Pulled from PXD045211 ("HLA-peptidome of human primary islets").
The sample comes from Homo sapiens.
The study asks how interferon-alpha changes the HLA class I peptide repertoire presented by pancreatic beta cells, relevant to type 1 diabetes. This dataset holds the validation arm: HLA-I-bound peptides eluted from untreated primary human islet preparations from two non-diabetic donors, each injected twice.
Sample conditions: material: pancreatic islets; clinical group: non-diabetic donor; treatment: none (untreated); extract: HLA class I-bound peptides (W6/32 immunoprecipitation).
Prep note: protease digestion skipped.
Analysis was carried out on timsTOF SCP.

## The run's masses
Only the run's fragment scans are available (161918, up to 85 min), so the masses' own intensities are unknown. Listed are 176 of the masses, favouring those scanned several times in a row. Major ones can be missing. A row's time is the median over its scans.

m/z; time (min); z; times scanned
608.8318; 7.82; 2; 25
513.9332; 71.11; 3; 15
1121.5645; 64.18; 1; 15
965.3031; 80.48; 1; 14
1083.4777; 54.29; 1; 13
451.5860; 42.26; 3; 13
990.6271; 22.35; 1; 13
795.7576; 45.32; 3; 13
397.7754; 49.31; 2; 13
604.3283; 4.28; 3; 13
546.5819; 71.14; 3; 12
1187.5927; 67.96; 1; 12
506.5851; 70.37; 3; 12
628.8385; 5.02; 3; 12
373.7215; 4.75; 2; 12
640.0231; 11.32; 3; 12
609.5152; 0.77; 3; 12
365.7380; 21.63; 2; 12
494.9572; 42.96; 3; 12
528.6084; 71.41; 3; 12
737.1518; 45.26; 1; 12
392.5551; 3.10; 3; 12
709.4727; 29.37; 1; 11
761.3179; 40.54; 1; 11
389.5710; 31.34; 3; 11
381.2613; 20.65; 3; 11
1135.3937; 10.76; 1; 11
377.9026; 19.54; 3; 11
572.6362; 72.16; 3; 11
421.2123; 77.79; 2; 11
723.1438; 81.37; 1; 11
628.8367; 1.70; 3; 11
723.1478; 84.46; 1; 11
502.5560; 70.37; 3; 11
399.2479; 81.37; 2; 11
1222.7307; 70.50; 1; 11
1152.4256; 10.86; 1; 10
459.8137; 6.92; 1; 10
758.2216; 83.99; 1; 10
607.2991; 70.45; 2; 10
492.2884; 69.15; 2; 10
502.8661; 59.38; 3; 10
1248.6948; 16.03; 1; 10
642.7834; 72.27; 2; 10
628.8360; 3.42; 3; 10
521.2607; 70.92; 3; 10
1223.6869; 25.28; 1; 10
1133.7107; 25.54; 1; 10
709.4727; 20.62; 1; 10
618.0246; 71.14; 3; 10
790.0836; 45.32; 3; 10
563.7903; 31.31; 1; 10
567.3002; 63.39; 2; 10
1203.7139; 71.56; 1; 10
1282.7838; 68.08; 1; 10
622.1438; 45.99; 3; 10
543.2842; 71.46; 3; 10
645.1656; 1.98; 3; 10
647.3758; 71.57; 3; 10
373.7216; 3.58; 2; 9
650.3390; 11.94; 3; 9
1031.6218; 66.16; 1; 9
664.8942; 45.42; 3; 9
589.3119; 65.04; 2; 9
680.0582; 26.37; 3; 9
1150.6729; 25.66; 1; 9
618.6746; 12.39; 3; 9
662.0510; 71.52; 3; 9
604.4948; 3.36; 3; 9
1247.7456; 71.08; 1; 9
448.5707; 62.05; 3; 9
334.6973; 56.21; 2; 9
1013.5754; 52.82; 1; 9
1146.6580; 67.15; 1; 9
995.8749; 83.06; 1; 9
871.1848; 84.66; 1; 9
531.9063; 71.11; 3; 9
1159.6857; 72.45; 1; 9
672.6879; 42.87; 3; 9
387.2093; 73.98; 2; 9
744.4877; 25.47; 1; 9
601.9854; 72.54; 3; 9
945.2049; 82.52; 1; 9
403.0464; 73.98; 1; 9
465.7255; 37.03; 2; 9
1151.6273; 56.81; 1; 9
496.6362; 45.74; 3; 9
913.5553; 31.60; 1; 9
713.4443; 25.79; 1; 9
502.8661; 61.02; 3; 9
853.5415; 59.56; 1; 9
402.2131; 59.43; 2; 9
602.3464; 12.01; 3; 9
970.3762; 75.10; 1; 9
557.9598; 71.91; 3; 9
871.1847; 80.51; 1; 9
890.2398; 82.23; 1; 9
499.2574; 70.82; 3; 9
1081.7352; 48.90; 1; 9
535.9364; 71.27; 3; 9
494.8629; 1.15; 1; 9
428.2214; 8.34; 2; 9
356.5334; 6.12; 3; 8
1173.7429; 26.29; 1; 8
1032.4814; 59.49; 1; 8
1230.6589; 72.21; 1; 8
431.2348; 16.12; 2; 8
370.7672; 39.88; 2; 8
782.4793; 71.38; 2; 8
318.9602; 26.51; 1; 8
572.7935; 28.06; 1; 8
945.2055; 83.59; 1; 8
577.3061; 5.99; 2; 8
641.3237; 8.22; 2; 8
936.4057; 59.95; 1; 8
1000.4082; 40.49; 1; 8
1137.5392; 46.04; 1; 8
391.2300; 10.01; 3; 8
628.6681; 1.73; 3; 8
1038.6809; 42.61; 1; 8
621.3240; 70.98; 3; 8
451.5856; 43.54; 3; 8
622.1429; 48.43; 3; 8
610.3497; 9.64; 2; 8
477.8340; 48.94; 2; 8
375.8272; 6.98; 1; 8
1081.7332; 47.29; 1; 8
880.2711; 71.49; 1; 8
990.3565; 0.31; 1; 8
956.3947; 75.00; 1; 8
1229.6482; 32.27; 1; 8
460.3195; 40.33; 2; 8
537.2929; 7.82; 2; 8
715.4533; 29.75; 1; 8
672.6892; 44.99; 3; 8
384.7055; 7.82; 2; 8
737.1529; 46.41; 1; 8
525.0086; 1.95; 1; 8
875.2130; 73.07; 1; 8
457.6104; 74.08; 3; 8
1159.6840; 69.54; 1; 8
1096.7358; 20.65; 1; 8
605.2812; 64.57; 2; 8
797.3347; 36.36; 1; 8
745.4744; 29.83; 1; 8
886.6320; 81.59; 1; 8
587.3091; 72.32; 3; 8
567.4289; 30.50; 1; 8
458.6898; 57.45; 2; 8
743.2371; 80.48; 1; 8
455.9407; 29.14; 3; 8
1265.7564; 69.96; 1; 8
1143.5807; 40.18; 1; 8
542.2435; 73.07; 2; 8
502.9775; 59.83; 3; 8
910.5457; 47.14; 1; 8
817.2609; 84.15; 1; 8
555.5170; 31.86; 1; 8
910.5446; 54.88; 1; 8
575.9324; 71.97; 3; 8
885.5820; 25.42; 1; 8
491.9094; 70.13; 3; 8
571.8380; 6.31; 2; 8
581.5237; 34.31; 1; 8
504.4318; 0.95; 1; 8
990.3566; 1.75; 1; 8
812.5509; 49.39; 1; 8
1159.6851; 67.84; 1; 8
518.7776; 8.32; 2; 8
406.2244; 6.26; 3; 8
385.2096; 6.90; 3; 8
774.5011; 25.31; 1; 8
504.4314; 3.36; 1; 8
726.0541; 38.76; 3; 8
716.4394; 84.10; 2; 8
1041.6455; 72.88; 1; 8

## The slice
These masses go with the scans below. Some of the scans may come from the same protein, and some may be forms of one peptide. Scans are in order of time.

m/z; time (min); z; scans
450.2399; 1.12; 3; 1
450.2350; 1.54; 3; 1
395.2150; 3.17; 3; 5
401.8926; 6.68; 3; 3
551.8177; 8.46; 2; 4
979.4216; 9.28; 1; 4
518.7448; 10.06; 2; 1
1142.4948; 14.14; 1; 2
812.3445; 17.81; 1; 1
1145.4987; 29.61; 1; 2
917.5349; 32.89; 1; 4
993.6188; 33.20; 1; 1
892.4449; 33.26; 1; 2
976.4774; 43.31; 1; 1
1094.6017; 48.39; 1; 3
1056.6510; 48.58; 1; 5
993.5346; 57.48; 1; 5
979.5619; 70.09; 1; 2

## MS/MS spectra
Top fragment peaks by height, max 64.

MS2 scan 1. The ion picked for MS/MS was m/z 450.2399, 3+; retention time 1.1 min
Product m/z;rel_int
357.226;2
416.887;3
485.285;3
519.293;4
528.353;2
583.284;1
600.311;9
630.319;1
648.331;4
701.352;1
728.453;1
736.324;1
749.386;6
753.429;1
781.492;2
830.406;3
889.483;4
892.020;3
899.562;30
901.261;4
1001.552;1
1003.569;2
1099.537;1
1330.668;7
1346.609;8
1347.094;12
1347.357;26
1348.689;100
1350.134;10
Rank 1: RSLQDTEEKSR
Match confidence: 90%
From: Pro-glucagon (GCG, P01275)
Fragment assignments:
* 357.226 = b3
* 485.285 = b4
* 519.293 = y4
* 583.284 = b5-NH3
* 600.311 = b5
* 630.319 = y5-H2O
* 648.331 = y5
* 701.352 = b6
* 749.386 = y6
* 830.406 = b7
* 1348.689 = precursor

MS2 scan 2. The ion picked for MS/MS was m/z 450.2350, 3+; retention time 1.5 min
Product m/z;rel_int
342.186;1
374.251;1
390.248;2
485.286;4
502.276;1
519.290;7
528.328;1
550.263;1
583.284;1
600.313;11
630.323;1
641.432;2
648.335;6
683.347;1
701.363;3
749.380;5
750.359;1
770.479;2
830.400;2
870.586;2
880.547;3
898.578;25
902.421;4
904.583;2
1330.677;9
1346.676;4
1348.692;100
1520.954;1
Same precursor as scan 1 and at about the same time. Recurring here: scan 1's b4, b5, b6, b7, y4, y5 and y6.
Rank 1: RSLQDTEEKSR
Match confidence: 99%
From: Pro-glucagon (GCG, P01275)
Fragment assignments:
* 390.248 = y3
* 485.286 = b4
* 519.290 = y4
* 583.284 = b5-NH3
* 600.313 = b5
* 630.323 = y5-H2O
* 648.335 = y5
* 683.347 = b6-H2O
* 701.363 = b6
* 749.380 = y6
* 830.400 = b7
* 1348.692 = precursor

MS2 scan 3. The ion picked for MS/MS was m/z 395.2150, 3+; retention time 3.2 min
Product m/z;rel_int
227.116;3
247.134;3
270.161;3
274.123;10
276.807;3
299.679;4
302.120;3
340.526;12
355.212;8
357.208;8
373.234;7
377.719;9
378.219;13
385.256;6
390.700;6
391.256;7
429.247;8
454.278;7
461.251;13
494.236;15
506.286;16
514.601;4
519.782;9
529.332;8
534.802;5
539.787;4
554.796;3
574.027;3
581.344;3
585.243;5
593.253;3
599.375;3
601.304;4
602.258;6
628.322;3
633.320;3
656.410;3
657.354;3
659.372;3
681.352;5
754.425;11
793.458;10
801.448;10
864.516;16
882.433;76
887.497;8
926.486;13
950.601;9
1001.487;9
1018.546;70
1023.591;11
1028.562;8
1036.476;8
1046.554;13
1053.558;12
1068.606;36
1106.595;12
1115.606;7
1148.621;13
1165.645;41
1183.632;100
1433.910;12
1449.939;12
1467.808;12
Rank 1: DWKGDKVKAH
Match confidence: 99%
From: Fibrinogen beta chain (FGB, P02675)
Fragment assignments:
* 227.116 = y2
* 274.123 = a2
* 302.120 = b2
* 355.212 = y3
* 377.719 = y7^2+
* 454.278 = y4
* 534.802 = y9^2+
* 585.243 = b5-NH3
* 602.258 = b5
* 754.425 = y7
* 864.516 = y8-H2O
* 1028.562 = b9
* 1068.606 = y9
* 1183.632 = precursor

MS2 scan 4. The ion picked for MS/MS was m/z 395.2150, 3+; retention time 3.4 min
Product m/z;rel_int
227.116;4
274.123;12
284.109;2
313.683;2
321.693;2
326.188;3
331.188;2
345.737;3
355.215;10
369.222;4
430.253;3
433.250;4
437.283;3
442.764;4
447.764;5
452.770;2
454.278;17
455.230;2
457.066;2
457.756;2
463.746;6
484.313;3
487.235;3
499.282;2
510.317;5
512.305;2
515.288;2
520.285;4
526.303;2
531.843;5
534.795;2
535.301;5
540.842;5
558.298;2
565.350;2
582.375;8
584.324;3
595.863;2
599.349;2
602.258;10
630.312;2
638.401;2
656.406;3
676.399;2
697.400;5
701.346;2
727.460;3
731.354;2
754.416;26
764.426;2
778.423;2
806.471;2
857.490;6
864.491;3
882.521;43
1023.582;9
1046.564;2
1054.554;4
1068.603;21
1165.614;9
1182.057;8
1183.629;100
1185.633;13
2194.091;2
Same precursor as scan 3 and at about the same time. The peaks in common include that scan's b5, y2, y3, y4, y7, y9 and y9^2+.
Rank 1: DWKGDKVKAH
Match confidence: 99%
From: Fibrinogen beta chain (FGB, P02675)
Fragment assignments:
* 227.116 = y2
* 274.123 = a2
* 284.109 = b2-H2O
* 355.215 = y3
* 433.250 = y8-NH3^2+
* 454.278 = y4
* 487.235 = b4
* 526.303 = y9-NH3^2+
* 534.795 = y9^2+
* 565.350 = y5-NH3
* 582.375 = y5
* 602.258 = b5
* 697.400 = y6
* 754.416 = y7
* 864.491 = y8-H2O
* 882.521 = y8
* 1068.603 = y9
* 1183.629 = precursor

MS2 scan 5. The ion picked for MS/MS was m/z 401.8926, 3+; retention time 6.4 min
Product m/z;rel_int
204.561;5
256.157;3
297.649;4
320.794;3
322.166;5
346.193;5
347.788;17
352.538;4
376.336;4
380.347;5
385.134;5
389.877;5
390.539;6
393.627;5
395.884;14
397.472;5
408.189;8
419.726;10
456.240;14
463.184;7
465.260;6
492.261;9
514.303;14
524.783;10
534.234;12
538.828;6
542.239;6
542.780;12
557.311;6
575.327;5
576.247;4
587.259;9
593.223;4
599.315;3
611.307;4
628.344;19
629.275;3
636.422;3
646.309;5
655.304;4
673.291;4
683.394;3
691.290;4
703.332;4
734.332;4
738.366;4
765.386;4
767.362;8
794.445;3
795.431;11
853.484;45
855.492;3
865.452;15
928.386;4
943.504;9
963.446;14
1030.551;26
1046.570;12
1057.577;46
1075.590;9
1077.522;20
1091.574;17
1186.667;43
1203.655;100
Rank 1: unassigned

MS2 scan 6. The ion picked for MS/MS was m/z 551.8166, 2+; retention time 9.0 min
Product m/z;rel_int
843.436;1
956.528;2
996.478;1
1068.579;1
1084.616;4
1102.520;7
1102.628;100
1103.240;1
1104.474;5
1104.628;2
Rank 1: GTIQREGTLK
Match confidence: 60%
Alternatives: something unlisted 40%
From: ATP-binding cassette sub-family C member 8 (ABCC8, Q09428), if the peptide is right
Fragment assignments:
* 843.436 = b8
* 956.528 = b9
* 1102.628 = precursor

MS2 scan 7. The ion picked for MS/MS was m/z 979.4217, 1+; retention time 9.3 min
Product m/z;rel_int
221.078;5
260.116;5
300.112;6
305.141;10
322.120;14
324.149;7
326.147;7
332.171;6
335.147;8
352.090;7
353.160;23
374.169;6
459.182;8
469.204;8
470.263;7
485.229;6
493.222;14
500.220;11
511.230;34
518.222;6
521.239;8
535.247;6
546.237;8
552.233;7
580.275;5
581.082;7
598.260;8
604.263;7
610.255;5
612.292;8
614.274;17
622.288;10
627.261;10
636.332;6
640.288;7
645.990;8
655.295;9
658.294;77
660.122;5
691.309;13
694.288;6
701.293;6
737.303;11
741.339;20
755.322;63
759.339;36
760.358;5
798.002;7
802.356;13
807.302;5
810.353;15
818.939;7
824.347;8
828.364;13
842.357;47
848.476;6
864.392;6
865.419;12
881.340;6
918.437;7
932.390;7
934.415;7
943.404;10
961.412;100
Rank 1: HSQGTFTSD
Match confidence: 99%
From: Pro-glucagon (GCG, P01275)
Fragment assignments:
* 221.078 = y2
* 322.120 = y3
* 353.160 = b3
* 374.169 = internal SQGT
* 469.204 = y4
* 493.222 = b5-H2O
* 511.230 = b5
* 552.233 = y5-H2O
* 627.261 = y6
* 640.288 = b6-H2O
* 658.294 = b6
* 737.303 = y7-H2O
* 741.339 = b7-H2O
* 755.322 = y7
* 759.339 = b7
* 824.347 = y8-H2O
* 828.364 = b8-H2O
* 842.357 = y8
* 961.412 = precursor-H2O

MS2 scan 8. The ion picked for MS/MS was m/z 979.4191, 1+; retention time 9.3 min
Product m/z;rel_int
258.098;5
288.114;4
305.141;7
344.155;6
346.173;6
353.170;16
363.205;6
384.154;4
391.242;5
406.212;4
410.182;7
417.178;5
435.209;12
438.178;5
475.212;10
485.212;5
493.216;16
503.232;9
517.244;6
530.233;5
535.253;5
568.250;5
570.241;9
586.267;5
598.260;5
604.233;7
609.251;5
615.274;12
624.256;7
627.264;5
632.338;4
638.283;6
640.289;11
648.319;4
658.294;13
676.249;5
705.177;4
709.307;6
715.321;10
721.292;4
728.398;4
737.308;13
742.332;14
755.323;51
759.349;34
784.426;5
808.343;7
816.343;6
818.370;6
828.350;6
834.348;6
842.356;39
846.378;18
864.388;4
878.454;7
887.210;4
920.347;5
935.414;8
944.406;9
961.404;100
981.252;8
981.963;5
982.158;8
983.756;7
The same precursor as scan 7 and at about the same time. The peaks in common include scan 7's b6, b7, y6, y7 and y8.
Rank 1: HSQGTFTSD
Match confidence: 99%
From: Pro-glucagon (GCG, P01275)
Fragment assignments:
* 410.182 = b4
* 493.216 = b5-H2O
* 570.241 = y5
* 609.251 = y6-H2O
* 627.264 = y6
* 640.289 = b6-H2O
* 658.294 = b6
* 737.308 = y7-H2O
* 742.332 = b7-NH3
* 755.323 = y7
* 759.349 = b7
* 828.350 = b8-H2O
* 842.356 = y8
* 846.378 = b8
* 961.404 = precursor-H2O

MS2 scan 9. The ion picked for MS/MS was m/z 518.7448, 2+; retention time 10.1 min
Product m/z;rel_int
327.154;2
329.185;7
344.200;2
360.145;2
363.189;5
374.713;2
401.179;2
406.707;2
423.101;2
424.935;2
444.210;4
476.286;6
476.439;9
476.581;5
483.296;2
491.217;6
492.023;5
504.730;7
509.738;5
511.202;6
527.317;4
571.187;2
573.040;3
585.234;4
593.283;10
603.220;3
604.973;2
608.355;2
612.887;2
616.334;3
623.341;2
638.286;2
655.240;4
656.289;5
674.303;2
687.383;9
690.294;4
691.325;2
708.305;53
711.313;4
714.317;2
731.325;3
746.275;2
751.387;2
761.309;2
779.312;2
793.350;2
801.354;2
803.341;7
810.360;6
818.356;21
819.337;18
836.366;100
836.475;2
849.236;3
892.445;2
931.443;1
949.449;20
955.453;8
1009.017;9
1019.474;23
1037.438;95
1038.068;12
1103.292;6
Rank 1: SLQDTEEKS
Match confidence: 99%
From: Pro-glucagon (GCG, P01275)
Fragment assignments:
* 329.185 = b3
* 360.145 = internal TEE
* 363.189 = y3
* 444.210 = b4
* 509.738 = precursor-H2O^2+
* 593.283 = y5
* 656.289 = b6-H2O
* 674.303 = b6
* 690.294 = y6-H2O
* 708.305 = y6
* 803.341 = b7
* 818.356 = y7-H2O
* 819.337 = y7-NH3
* 836.366 = y7
* 931.443 = b8
* 949.449 = y8

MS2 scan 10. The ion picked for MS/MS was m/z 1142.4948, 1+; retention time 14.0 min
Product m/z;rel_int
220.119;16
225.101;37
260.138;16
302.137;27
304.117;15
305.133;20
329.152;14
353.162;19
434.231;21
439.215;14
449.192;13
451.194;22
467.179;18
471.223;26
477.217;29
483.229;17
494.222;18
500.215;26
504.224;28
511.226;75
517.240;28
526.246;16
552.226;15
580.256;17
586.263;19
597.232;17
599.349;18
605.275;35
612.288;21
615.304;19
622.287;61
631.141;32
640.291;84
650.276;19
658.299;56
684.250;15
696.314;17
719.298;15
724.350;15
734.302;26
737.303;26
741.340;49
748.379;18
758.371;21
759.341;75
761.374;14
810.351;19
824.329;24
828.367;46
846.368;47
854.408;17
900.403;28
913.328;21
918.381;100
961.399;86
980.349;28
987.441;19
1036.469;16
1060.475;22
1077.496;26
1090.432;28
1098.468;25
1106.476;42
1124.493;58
Relative to scan 7, the neutral mass is about 163.07 Da heavier. The peaks in common include scan 7's b3, b5, b6 and b7. Shifted by that mass: that scan's y7 to 918.381 (y8 here).
Rank 1: HSQGTFTSDY
Match confidence: 99%
From: Pro-glucagon (GCG, P01275)
Fragment assignments:
* 225.101 = b2
* 304.117 = internal TSD
* 353.162 = b3
* 467.179 = y4-H2O
* 483.229 = a5
* 511.226 = b5
* 640.291 = b6-H2O
* 658.299 = b6
* 741.340 = b7-H2O
* 759.341 = b7
* 828.367 = b8-H2O
* 846.368 = b8
* 918.381 = y8
* 961.399 = b9
* 1124.493 = precursor-H2O

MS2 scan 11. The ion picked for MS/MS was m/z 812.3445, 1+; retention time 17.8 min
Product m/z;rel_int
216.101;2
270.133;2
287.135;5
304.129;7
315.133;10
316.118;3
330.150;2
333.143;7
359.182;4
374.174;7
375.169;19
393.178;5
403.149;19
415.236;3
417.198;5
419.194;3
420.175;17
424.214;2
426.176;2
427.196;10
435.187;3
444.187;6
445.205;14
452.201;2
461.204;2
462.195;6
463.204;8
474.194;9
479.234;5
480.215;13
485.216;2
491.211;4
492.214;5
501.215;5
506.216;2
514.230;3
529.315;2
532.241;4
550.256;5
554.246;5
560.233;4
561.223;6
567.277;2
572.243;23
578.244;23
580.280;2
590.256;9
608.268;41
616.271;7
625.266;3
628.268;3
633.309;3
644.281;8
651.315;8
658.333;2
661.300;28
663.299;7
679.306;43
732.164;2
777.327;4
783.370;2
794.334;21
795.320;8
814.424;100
Rank 1: SFSASQAD
Match confidence: 99%
From: Pro-glucagon (GCG, P01275)
Fragment assignments:
* 216.101 = internal SQ
* 287.135 = internal ASQ
* 315.133 = y3-H2O
* 333.143 = y3
* 374.174 = internal SASQ
* 375.169 = b4-H2O
* 393.178 = b4
* 403.149 = y4-NH3
* 420.175 = y4
* 462.195 = b5-H2O
* 480.215 = b5
* 491.211 = y5
* 560.233 = y6-H2O
* 561.223 = y6-NH3
* 578.244 = y6
* 580.280 = a6
* 590.256 = b6-H2O
* 608.268 = b6
* 651.315 = a7
* 661.300 = b7-H2O
* 679.306 = b7
* 794.334 = precursor-H2O
* 795.320 = precursor-NH3

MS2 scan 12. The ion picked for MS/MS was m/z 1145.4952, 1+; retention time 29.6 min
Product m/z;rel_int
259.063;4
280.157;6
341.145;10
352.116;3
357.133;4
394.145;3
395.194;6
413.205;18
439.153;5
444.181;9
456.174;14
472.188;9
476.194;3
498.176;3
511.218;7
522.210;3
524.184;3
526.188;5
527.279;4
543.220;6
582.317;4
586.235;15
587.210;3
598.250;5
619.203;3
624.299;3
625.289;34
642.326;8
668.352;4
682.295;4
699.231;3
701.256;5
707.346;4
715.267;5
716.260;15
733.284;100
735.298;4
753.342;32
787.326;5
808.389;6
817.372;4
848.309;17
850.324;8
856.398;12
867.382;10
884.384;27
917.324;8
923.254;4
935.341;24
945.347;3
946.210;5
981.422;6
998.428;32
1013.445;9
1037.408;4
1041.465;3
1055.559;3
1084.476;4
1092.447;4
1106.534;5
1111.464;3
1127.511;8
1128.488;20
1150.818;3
Rank 1: PLSDPDQMNE
Match confidence: 99%
From: Pro-glucagon (GCG, P01275)
Fragment assignments:
* 341.145 = internal PDQ
* 413.205 = b4
* 456.174 = internal DPDQ
* 472.188 = internal PDQM
* 586.235 = internal PDQMN
* 619.203 = y5-NH3
* 625.289 = b6
* 715.267 = y6-H2O
* 716.260 = y6-NH3
* 733.284 = y6
* 753.342 = b7
* 848.309 = y7
* 856.398 = a8
* 884.384 = b8
* 917.324 = y8-H2O
* 935.341 = y8
* 998.428 = b9

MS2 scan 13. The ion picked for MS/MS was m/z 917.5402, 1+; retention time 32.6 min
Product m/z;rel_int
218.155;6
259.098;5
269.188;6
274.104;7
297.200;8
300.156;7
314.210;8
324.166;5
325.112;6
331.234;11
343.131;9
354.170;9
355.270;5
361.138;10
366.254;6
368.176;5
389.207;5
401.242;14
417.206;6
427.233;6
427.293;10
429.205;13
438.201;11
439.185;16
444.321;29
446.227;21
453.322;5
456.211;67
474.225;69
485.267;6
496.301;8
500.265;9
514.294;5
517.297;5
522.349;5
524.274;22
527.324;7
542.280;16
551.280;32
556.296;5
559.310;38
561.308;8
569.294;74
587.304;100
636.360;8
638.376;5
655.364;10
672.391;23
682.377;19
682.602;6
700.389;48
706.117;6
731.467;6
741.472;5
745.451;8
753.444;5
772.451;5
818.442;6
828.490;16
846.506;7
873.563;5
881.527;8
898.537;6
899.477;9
Rank 1: GESSLILKA
Match confidence: 80%
Alternatives: EESKLIKA 15%
More than one peptide fits the precursor and some of the fragments.
From: Activin receptor type-1-like (ACVRL1, P37023), if the peptide is right
Fragment assignments (first sequence):
* 218.155 = y2
* 274.104 = b3
* 314.210 = internal SLI
* 331.234 = y3
* 343.131 = b4-H2O
* 355.270 = internal ILK
* 361.138 = b4
* 401.242 = internal SSLI
* 417.206 = internal ESSL
* 427.293 = y4-NH3
* 444.321 = y4
* 446.227 = a5
* 456.211 = b5-H2O
* 474.225 = b5
* 559.310 = a6
* 569.294 = b6-H2O
* 587.304 = b6
* 672.391 = a7
* 682.377 = b7-H2O
* 700.389 = b7
* 731.467 = y7
* 828.490 = b8

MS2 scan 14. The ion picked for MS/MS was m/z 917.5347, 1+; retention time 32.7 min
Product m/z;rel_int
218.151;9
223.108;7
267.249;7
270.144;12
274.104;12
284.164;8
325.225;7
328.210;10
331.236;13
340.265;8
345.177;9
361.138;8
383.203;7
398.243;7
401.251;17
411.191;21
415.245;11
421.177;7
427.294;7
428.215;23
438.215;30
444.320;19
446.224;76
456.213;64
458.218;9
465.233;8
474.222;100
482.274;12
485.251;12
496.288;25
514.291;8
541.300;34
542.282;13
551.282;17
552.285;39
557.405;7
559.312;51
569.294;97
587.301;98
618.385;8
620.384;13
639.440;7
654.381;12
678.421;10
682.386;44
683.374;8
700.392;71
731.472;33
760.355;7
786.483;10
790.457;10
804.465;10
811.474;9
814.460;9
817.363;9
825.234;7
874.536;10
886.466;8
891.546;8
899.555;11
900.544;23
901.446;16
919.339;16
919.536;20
Rank 1: GESSLILKA
Match confidence: 99%
From: Activin receptor type-1-like (ACVRL1, P37023)
Fragment assignments:
* 218.151 = y2
* 274.104 = b3
* 331.236 = y3
* 340.265 = internal LIL
* 361.138 = b4
* 427.294 = y4-NH3
* 444.320 = y4
* 446.224 = a5
* 456.213 = b5-H2O
* 474.222 = b5
* 557.405 = y5
* 559.312 = a6
* 569.294 = b6-H2O
* 587.301 = b6
* 682.386 = b7-H2O
* 700.392 = b7
* 731.472 = y7

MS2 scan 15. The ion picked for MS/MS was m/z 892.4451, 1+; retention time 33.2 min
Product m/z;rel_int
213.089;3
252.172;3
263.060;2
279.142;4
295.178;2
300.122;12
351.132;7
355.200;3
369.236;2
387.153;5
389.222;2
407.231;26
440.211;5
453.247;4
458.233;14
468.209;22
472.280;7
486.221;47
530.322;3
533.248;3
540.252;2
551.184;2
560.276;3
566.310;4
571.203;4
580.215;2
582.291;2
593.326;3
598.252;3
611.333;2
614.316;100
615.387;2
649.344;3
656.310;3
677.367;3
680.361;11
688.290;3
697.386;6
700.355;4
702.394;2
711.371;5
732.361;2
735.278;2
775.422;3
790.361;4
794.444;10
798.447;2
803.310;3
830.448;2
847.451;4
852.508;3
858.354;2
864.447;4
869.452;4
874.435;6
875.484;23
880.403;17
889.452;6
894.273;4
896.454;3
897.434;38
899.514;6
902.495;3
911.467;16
Rank 1: PDSSVKPY
Match confidence: 99%
From: Fibrinogen beta chain (FGB, P02675)
Fragment assignments:
* 213.089 = b2
* 279.142 = y2
* 300.122 = b3
* 387.153 = b4
* 389.222 = y3-H2O
* 407.231 = y3
* 458.233 = a5
* 468.209 = b5-H2O
* 486.221 = b5
* 593.326 = y5
* 614.316 = b6
* 680.361 = y6
* 711.371 = b7
* 874.435 = precursor-H2O

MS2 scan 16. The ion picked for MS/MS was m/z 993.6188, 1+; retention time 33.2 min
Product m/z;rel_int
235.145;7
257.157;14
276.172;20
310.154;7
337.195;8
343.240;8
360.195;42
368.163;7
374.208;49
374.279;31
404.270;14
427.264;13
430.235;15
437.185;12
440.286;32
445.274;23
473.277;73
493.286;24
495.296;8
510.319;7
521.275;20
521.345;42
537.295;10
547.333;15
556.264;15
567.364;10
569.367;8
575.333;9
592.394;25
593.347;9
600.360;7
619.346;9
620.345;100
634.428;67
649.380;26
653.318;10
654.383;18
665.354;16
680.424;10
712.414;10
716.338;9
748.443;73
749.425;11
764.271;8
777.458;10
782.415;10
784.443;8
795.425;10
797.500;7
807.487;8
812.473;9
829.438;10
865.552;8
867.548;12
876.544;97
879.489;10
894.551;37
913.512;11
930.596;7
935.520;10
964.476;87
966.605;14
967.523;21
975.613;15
Rank 1: VPYLFKKV
Match confidence: 99%
From: Lethal(3)malignant brain tumor-like protein 2 (L3MBTL2, Q969R5)
Fragment assignments:
* 276.172 = internal FK
* 360.195 = b3
* 374.208 = internal PYL
* 374.279 = y3
* 404.270 = internal FKK
* 473.277 = b4
* 521.275 = internal PYLF
* 521.345 = y4
* 620.345 = b5
* 634.428 = y5
* 649.380 = internal PYLFK
* 748.443 = b6
* 797.500 = y6
* 876.544 = b7
* 894.551 = y7
* 975.613 = precursor-H2O

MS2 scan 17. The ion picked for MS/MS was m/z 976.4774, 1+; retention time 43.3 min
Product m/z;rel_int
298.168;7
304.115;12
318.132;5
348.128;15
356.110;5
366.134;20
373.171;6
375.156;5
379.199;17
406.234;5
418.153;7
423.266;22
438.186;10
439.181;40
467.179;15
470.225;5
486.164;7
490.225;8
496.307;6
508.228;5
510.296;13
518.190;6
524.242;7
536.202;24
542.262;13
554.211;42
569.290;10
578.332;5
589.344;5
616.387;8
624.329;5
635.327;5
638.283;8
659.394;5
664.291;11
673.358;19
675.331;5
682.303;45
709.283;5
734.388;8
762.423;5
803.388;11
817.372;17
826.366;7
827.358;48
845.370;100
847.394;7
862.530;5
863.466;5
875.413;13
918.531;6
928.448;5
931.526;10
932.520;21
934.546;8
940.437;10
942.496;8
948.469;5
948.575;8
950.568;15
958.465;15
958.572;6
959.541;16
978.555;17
Rank 1: TSDYSKYL
Match confidence: 99%
From: Pro-glucagon (GCG, P01275)
Fragment assignments:
* 304.115 = b3
* 366.134 = internal SDY
* 379.199 = internal YSK
* 423.266 = y3
* 439.181 = a4
* 467.179 = b4
* 510.296 = y4
* 536.202 = b5-H2O
* 542.262 = internal YSKY
* 554.211 = b5
* 664.291 = b6-H2O
* 673.358 = y5
* 682.303 = b6
* 817.372 = a7
* 827.358 = b7-H2O
* 845.370 = b7
* 875.413 = y7

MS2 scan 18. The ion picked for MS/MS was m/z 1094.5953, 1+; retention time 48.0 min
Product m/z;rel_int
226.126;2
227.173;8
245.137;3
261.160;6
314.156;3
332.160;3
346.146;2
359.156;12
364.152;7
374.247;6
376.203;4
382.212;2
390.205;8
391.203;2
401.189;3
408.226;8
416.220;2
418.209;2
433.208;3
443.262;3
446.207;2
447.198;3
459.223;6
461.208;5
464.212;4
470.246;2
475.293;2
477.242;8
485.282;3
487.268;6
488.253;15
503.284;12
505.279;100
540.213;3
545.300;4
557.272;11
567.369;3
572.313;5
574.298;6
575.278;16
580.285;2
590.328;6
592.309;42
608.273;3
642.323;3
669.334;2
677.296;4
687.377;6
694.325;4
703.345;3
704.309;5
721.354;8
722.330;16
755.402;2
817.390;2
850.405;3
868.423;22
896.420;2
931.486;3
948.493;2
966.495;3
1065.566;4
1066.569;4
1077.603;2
Rank 1: IIFESPFNK
Match confidence: 99%
From: ATP-binding cassette sub-family C member 8 (ABCC8, Q09428)
Fragment assignments:
* 227.173 = b2
* 261.160 = y2
* 314.156 = internal SPF-H2O
* 332.160 = internal SPF
* 346.146 = internal FES-H2O
* 364.152 = internal FES
* 374.247 = b3
* 390.205 = internal IFE
* 391.203 = internal IFE isotope
* 408.226 = y3
* 446.207 = internal SPFN
* 461.208 = internal FESP
* 475.293 = a4
* 477.242 = internal IFES
* 485.282 = b4-H2O
* 487.268 = y4-H2O
* 488.253 = y4-NH3
* 503.284 = b4
* 505.279 = y4
* 572.313 = b5-H2O
* 574.298 = y5-H2O
* 575.278 = y5-NH3
* 590.328 = b5
* 592.309 = y5
* 687.377 = b6
* 703.345 = y6-H2O
* 704.309 = y6-NH3
* 721.354 = y6
* 850.405 = y7-H2O
* 868.423 = y7
* 948.493 = b8

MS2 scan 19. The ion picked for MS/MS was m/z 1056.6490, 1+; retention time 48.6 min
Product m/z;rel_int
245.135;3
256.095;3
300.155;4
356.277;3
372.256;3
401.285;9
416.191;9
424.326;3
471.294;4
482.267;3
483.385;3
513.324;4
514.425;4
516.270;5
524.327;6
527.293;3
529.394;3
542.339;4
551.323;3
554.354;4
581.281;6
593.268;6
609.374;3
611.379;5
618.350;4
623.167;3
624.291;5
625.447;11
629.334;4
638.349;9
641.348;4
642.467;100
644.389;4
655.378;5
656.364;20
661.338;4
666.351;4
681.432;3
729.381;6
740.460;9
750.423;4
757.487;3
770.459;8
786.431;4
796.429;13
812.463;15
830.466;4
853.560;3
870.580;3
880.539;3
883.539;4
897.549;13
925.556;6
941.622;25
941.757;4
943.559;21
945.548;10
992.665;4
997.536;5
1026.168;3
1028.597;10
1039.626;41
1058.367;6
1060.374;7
Rank 1: DALDKIRLI
Match confidence: 99%
From: Endoplasmin (HSP90B1, P14625)
Fragment assignments:
* 300.155 = b3
* 401.285 = y3
* 625.447 = y5-NH3
* 638.349 = b6-H2O
* 642.467 = y5
* 656.364 = b6
* 740.460 = y6-NH3
* 757.487 = y6
* 812.463 = b7
* 853.560 = y7-NH3
* 870.580 = y7
* 897.549 = a8
* 925.556 = b8
* 941.622 = y8
* 1039.626 = precursor-NH3

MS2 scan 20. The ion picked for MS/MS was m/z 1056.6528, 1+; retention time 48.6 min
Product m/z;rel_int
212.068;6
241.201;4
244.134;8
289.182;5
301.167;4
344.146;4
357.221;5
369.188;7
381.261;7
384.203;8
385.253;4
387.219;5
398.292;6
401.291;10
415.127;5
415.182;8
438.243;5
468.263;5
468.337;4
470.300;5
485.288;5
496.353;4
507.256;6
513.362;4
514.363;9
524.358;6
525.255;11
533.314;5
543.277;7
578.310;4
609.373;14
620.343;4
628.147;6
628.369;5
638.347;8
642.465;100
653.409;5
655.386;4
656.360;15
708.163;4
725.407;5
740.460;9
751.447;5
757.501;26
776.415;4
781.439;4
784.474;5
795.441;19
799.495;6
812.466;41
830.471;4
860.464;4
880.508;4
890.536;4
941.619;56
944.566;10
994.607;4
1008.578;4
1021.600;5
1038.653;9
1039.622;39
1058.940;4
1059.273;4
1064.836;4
The same precursor as scan 19 and at about the same time. Recurring here: that scan's b6, b7, y3, y5, y6 and y8.
Rank 1: DALDKIRLI
Match confidence: 99%
From: Endoplasmin (HSP90B1, P14625)
Fragment assignments:
* 398.292 = internal KIR
* 401.291 = y3
* 415.182 = b4
* 470.300 = internal LDKI
* 496.353 = y4-H2O
* 514.363 = y4
* 525.255 = b5-H2O
* 543.277 = b5
* 628.369 = a6
* 638.347 = b6-H2O
* 642.465 = y5
* 656.360 = b6
* 740.460 = y6-NH3
* 757.501 = y6
* 784.474 = a7
* 795.441 = b7-NH3
* 812.466 = b7
* 941.619 = y8
* 1038.653 = precursor-H2O
* 1039.622 = precursor-NH3

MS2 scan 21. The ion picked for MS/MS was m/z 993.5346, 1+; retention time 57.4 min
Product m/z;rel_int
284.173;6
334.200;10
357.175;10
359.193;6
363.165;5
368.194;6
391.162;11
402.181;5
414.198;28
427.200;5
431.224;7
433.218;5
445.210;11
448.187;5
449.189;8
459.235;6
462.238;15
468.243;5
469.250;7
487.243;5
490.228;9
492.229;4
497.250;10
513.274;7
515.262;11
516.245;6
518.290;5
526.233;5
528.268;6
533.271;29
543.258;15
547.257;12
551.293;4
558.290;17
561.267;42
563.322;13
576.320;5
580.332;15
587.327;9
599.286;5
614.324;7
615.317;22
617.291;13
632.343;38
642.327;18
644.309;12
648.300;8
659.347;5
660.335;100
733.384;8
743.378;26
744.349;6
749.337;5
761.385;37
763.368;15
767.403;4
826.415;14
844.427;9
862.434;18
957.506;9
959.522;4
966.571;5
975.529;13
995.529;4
Rank 1: GLGGEFVTTI
Match confidence: 99%
From: SWI/SNF-related matrix-associated actin-dependent regulator of chromatin subfamily B member 1 (SMARCB1, Q12824)
Fragment assignments:
* 334.200 = y3
* 357.175 = internal LGGE
* 391.162 = internal GGEF
* 414.198 = b5
* 533.271 = a6
* 543.258 = b6-H2O
* 561.267 = b6
* 580.332 = y5
* 632.343 = a7
* 642.327 = b7-H2O
* 660.335 = b7
* 733.384 = a8
* 743.378 = b8-H2O
* 761.385 = b8
* 844.427 = b9-H2O
* 862.434 = b9
* 975.529 = precursor-H2O

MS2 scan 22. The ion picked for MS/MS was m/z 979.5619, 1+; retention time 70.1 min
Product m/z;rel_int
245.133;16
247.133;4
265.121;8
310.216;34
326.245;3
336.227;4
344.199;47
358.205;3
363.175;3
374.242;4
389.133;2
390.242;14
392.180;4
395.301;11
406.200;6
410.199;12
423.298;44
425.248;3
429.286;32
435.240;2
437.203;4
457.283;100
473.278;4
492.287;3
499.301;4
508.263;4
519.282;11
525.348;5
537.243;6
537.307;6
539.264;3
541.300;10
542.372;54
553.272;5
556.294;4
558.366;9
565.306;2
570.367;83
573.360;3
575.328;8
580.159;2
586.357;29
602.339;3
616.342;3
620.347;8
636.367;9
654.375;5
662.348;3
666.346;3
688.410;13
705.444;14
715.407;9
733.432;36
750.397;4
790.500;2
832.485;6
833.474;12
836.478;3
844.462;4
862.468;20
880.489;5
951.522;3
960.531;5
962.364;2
Rank 1: FPVILYEV
Match confidence: 99%
From: Tumor suppressor candidate 2 (TUSC2, O75896)
Fragment assignments:
* 245.133 = b2
* 247.133 = y2
* 310.216 = internal PVI
* 326.245 = internal VIL
* 344.199 = b3
* 390.242 = internal ILY
* 392.180 = y3-H2O
* 406.200 = internal LYE
* 410.199 = y3
* 423.298 = internal PVIL
* 429.286 = a4
* 457.283 = b4
* 519.282 = internal ILYE
* 542.372 = a5
* 570.367 = b5
* 586.357 = internal PVILY
* 636.367 = y5
* 705.444 = a6
* 715.407 = b6-H2O
* 733.432 = b6
* 832.485 = y7
* 844.462 = b7-H2O
* 862.468 = b7

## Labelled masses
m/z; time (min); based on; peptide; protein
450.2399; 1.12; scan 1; RSLQDTEEKSR; GCG
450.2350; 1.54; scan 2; RSLQDTEEKSR; GCG
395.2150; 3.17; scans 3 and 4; DWKGDKVKAH; FGB
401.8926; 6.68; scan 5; unknown; -
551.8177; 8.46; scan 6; GTIQREGTLK (uncertain); ABCC8, if the peptide is right
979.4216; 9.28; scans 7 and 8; HSQGTFTSD; GCG
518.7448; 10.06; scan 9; SLQDTEEKS; GCG
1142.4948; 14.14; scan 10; HSQGTFTSDY; GCG
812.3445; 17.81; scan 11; SFSASQAD; GCG
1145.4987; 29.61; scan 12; PLSDPDQMNE; GCG
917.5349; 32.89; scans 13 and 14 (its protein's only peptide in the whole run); GESSLILKA; ACVRL1 (rests on one peptide)
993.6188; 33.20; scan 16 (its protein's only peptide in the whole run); VPYLFKKV; L3MBTL2 (rests on one peptide)
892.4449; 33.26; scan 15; PDSSVKPY; FGB
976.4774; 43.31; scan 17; TSDYSKYL; GCG
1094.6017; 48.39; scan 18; IIFESPFNK; ABCC8
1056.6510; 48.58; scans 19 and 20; DALDKIRLI; HSP90B1
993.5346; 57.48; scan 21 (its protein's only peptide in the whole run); GLGGEFVTTI; SMARCB1 (rests on one peptide)
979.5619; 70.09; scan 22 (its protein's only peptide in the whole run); FPVILYEV; TUSC2 (rests on one peptide)

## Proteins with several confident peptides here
- Scans 1, 2, 7, 8, 9, 10, 11, 12 and 17: 7 peptides of Pro-glucagon (GCG, P01275). These scans cover residues 21-49 and 53-66 of its 180 residues.
- Scans 3, 4 and 15: 2 peptides of Fibrinogen beta chain (FGB, P02675). These scans cover residues 259-266 and 346-355 of its 491 residues.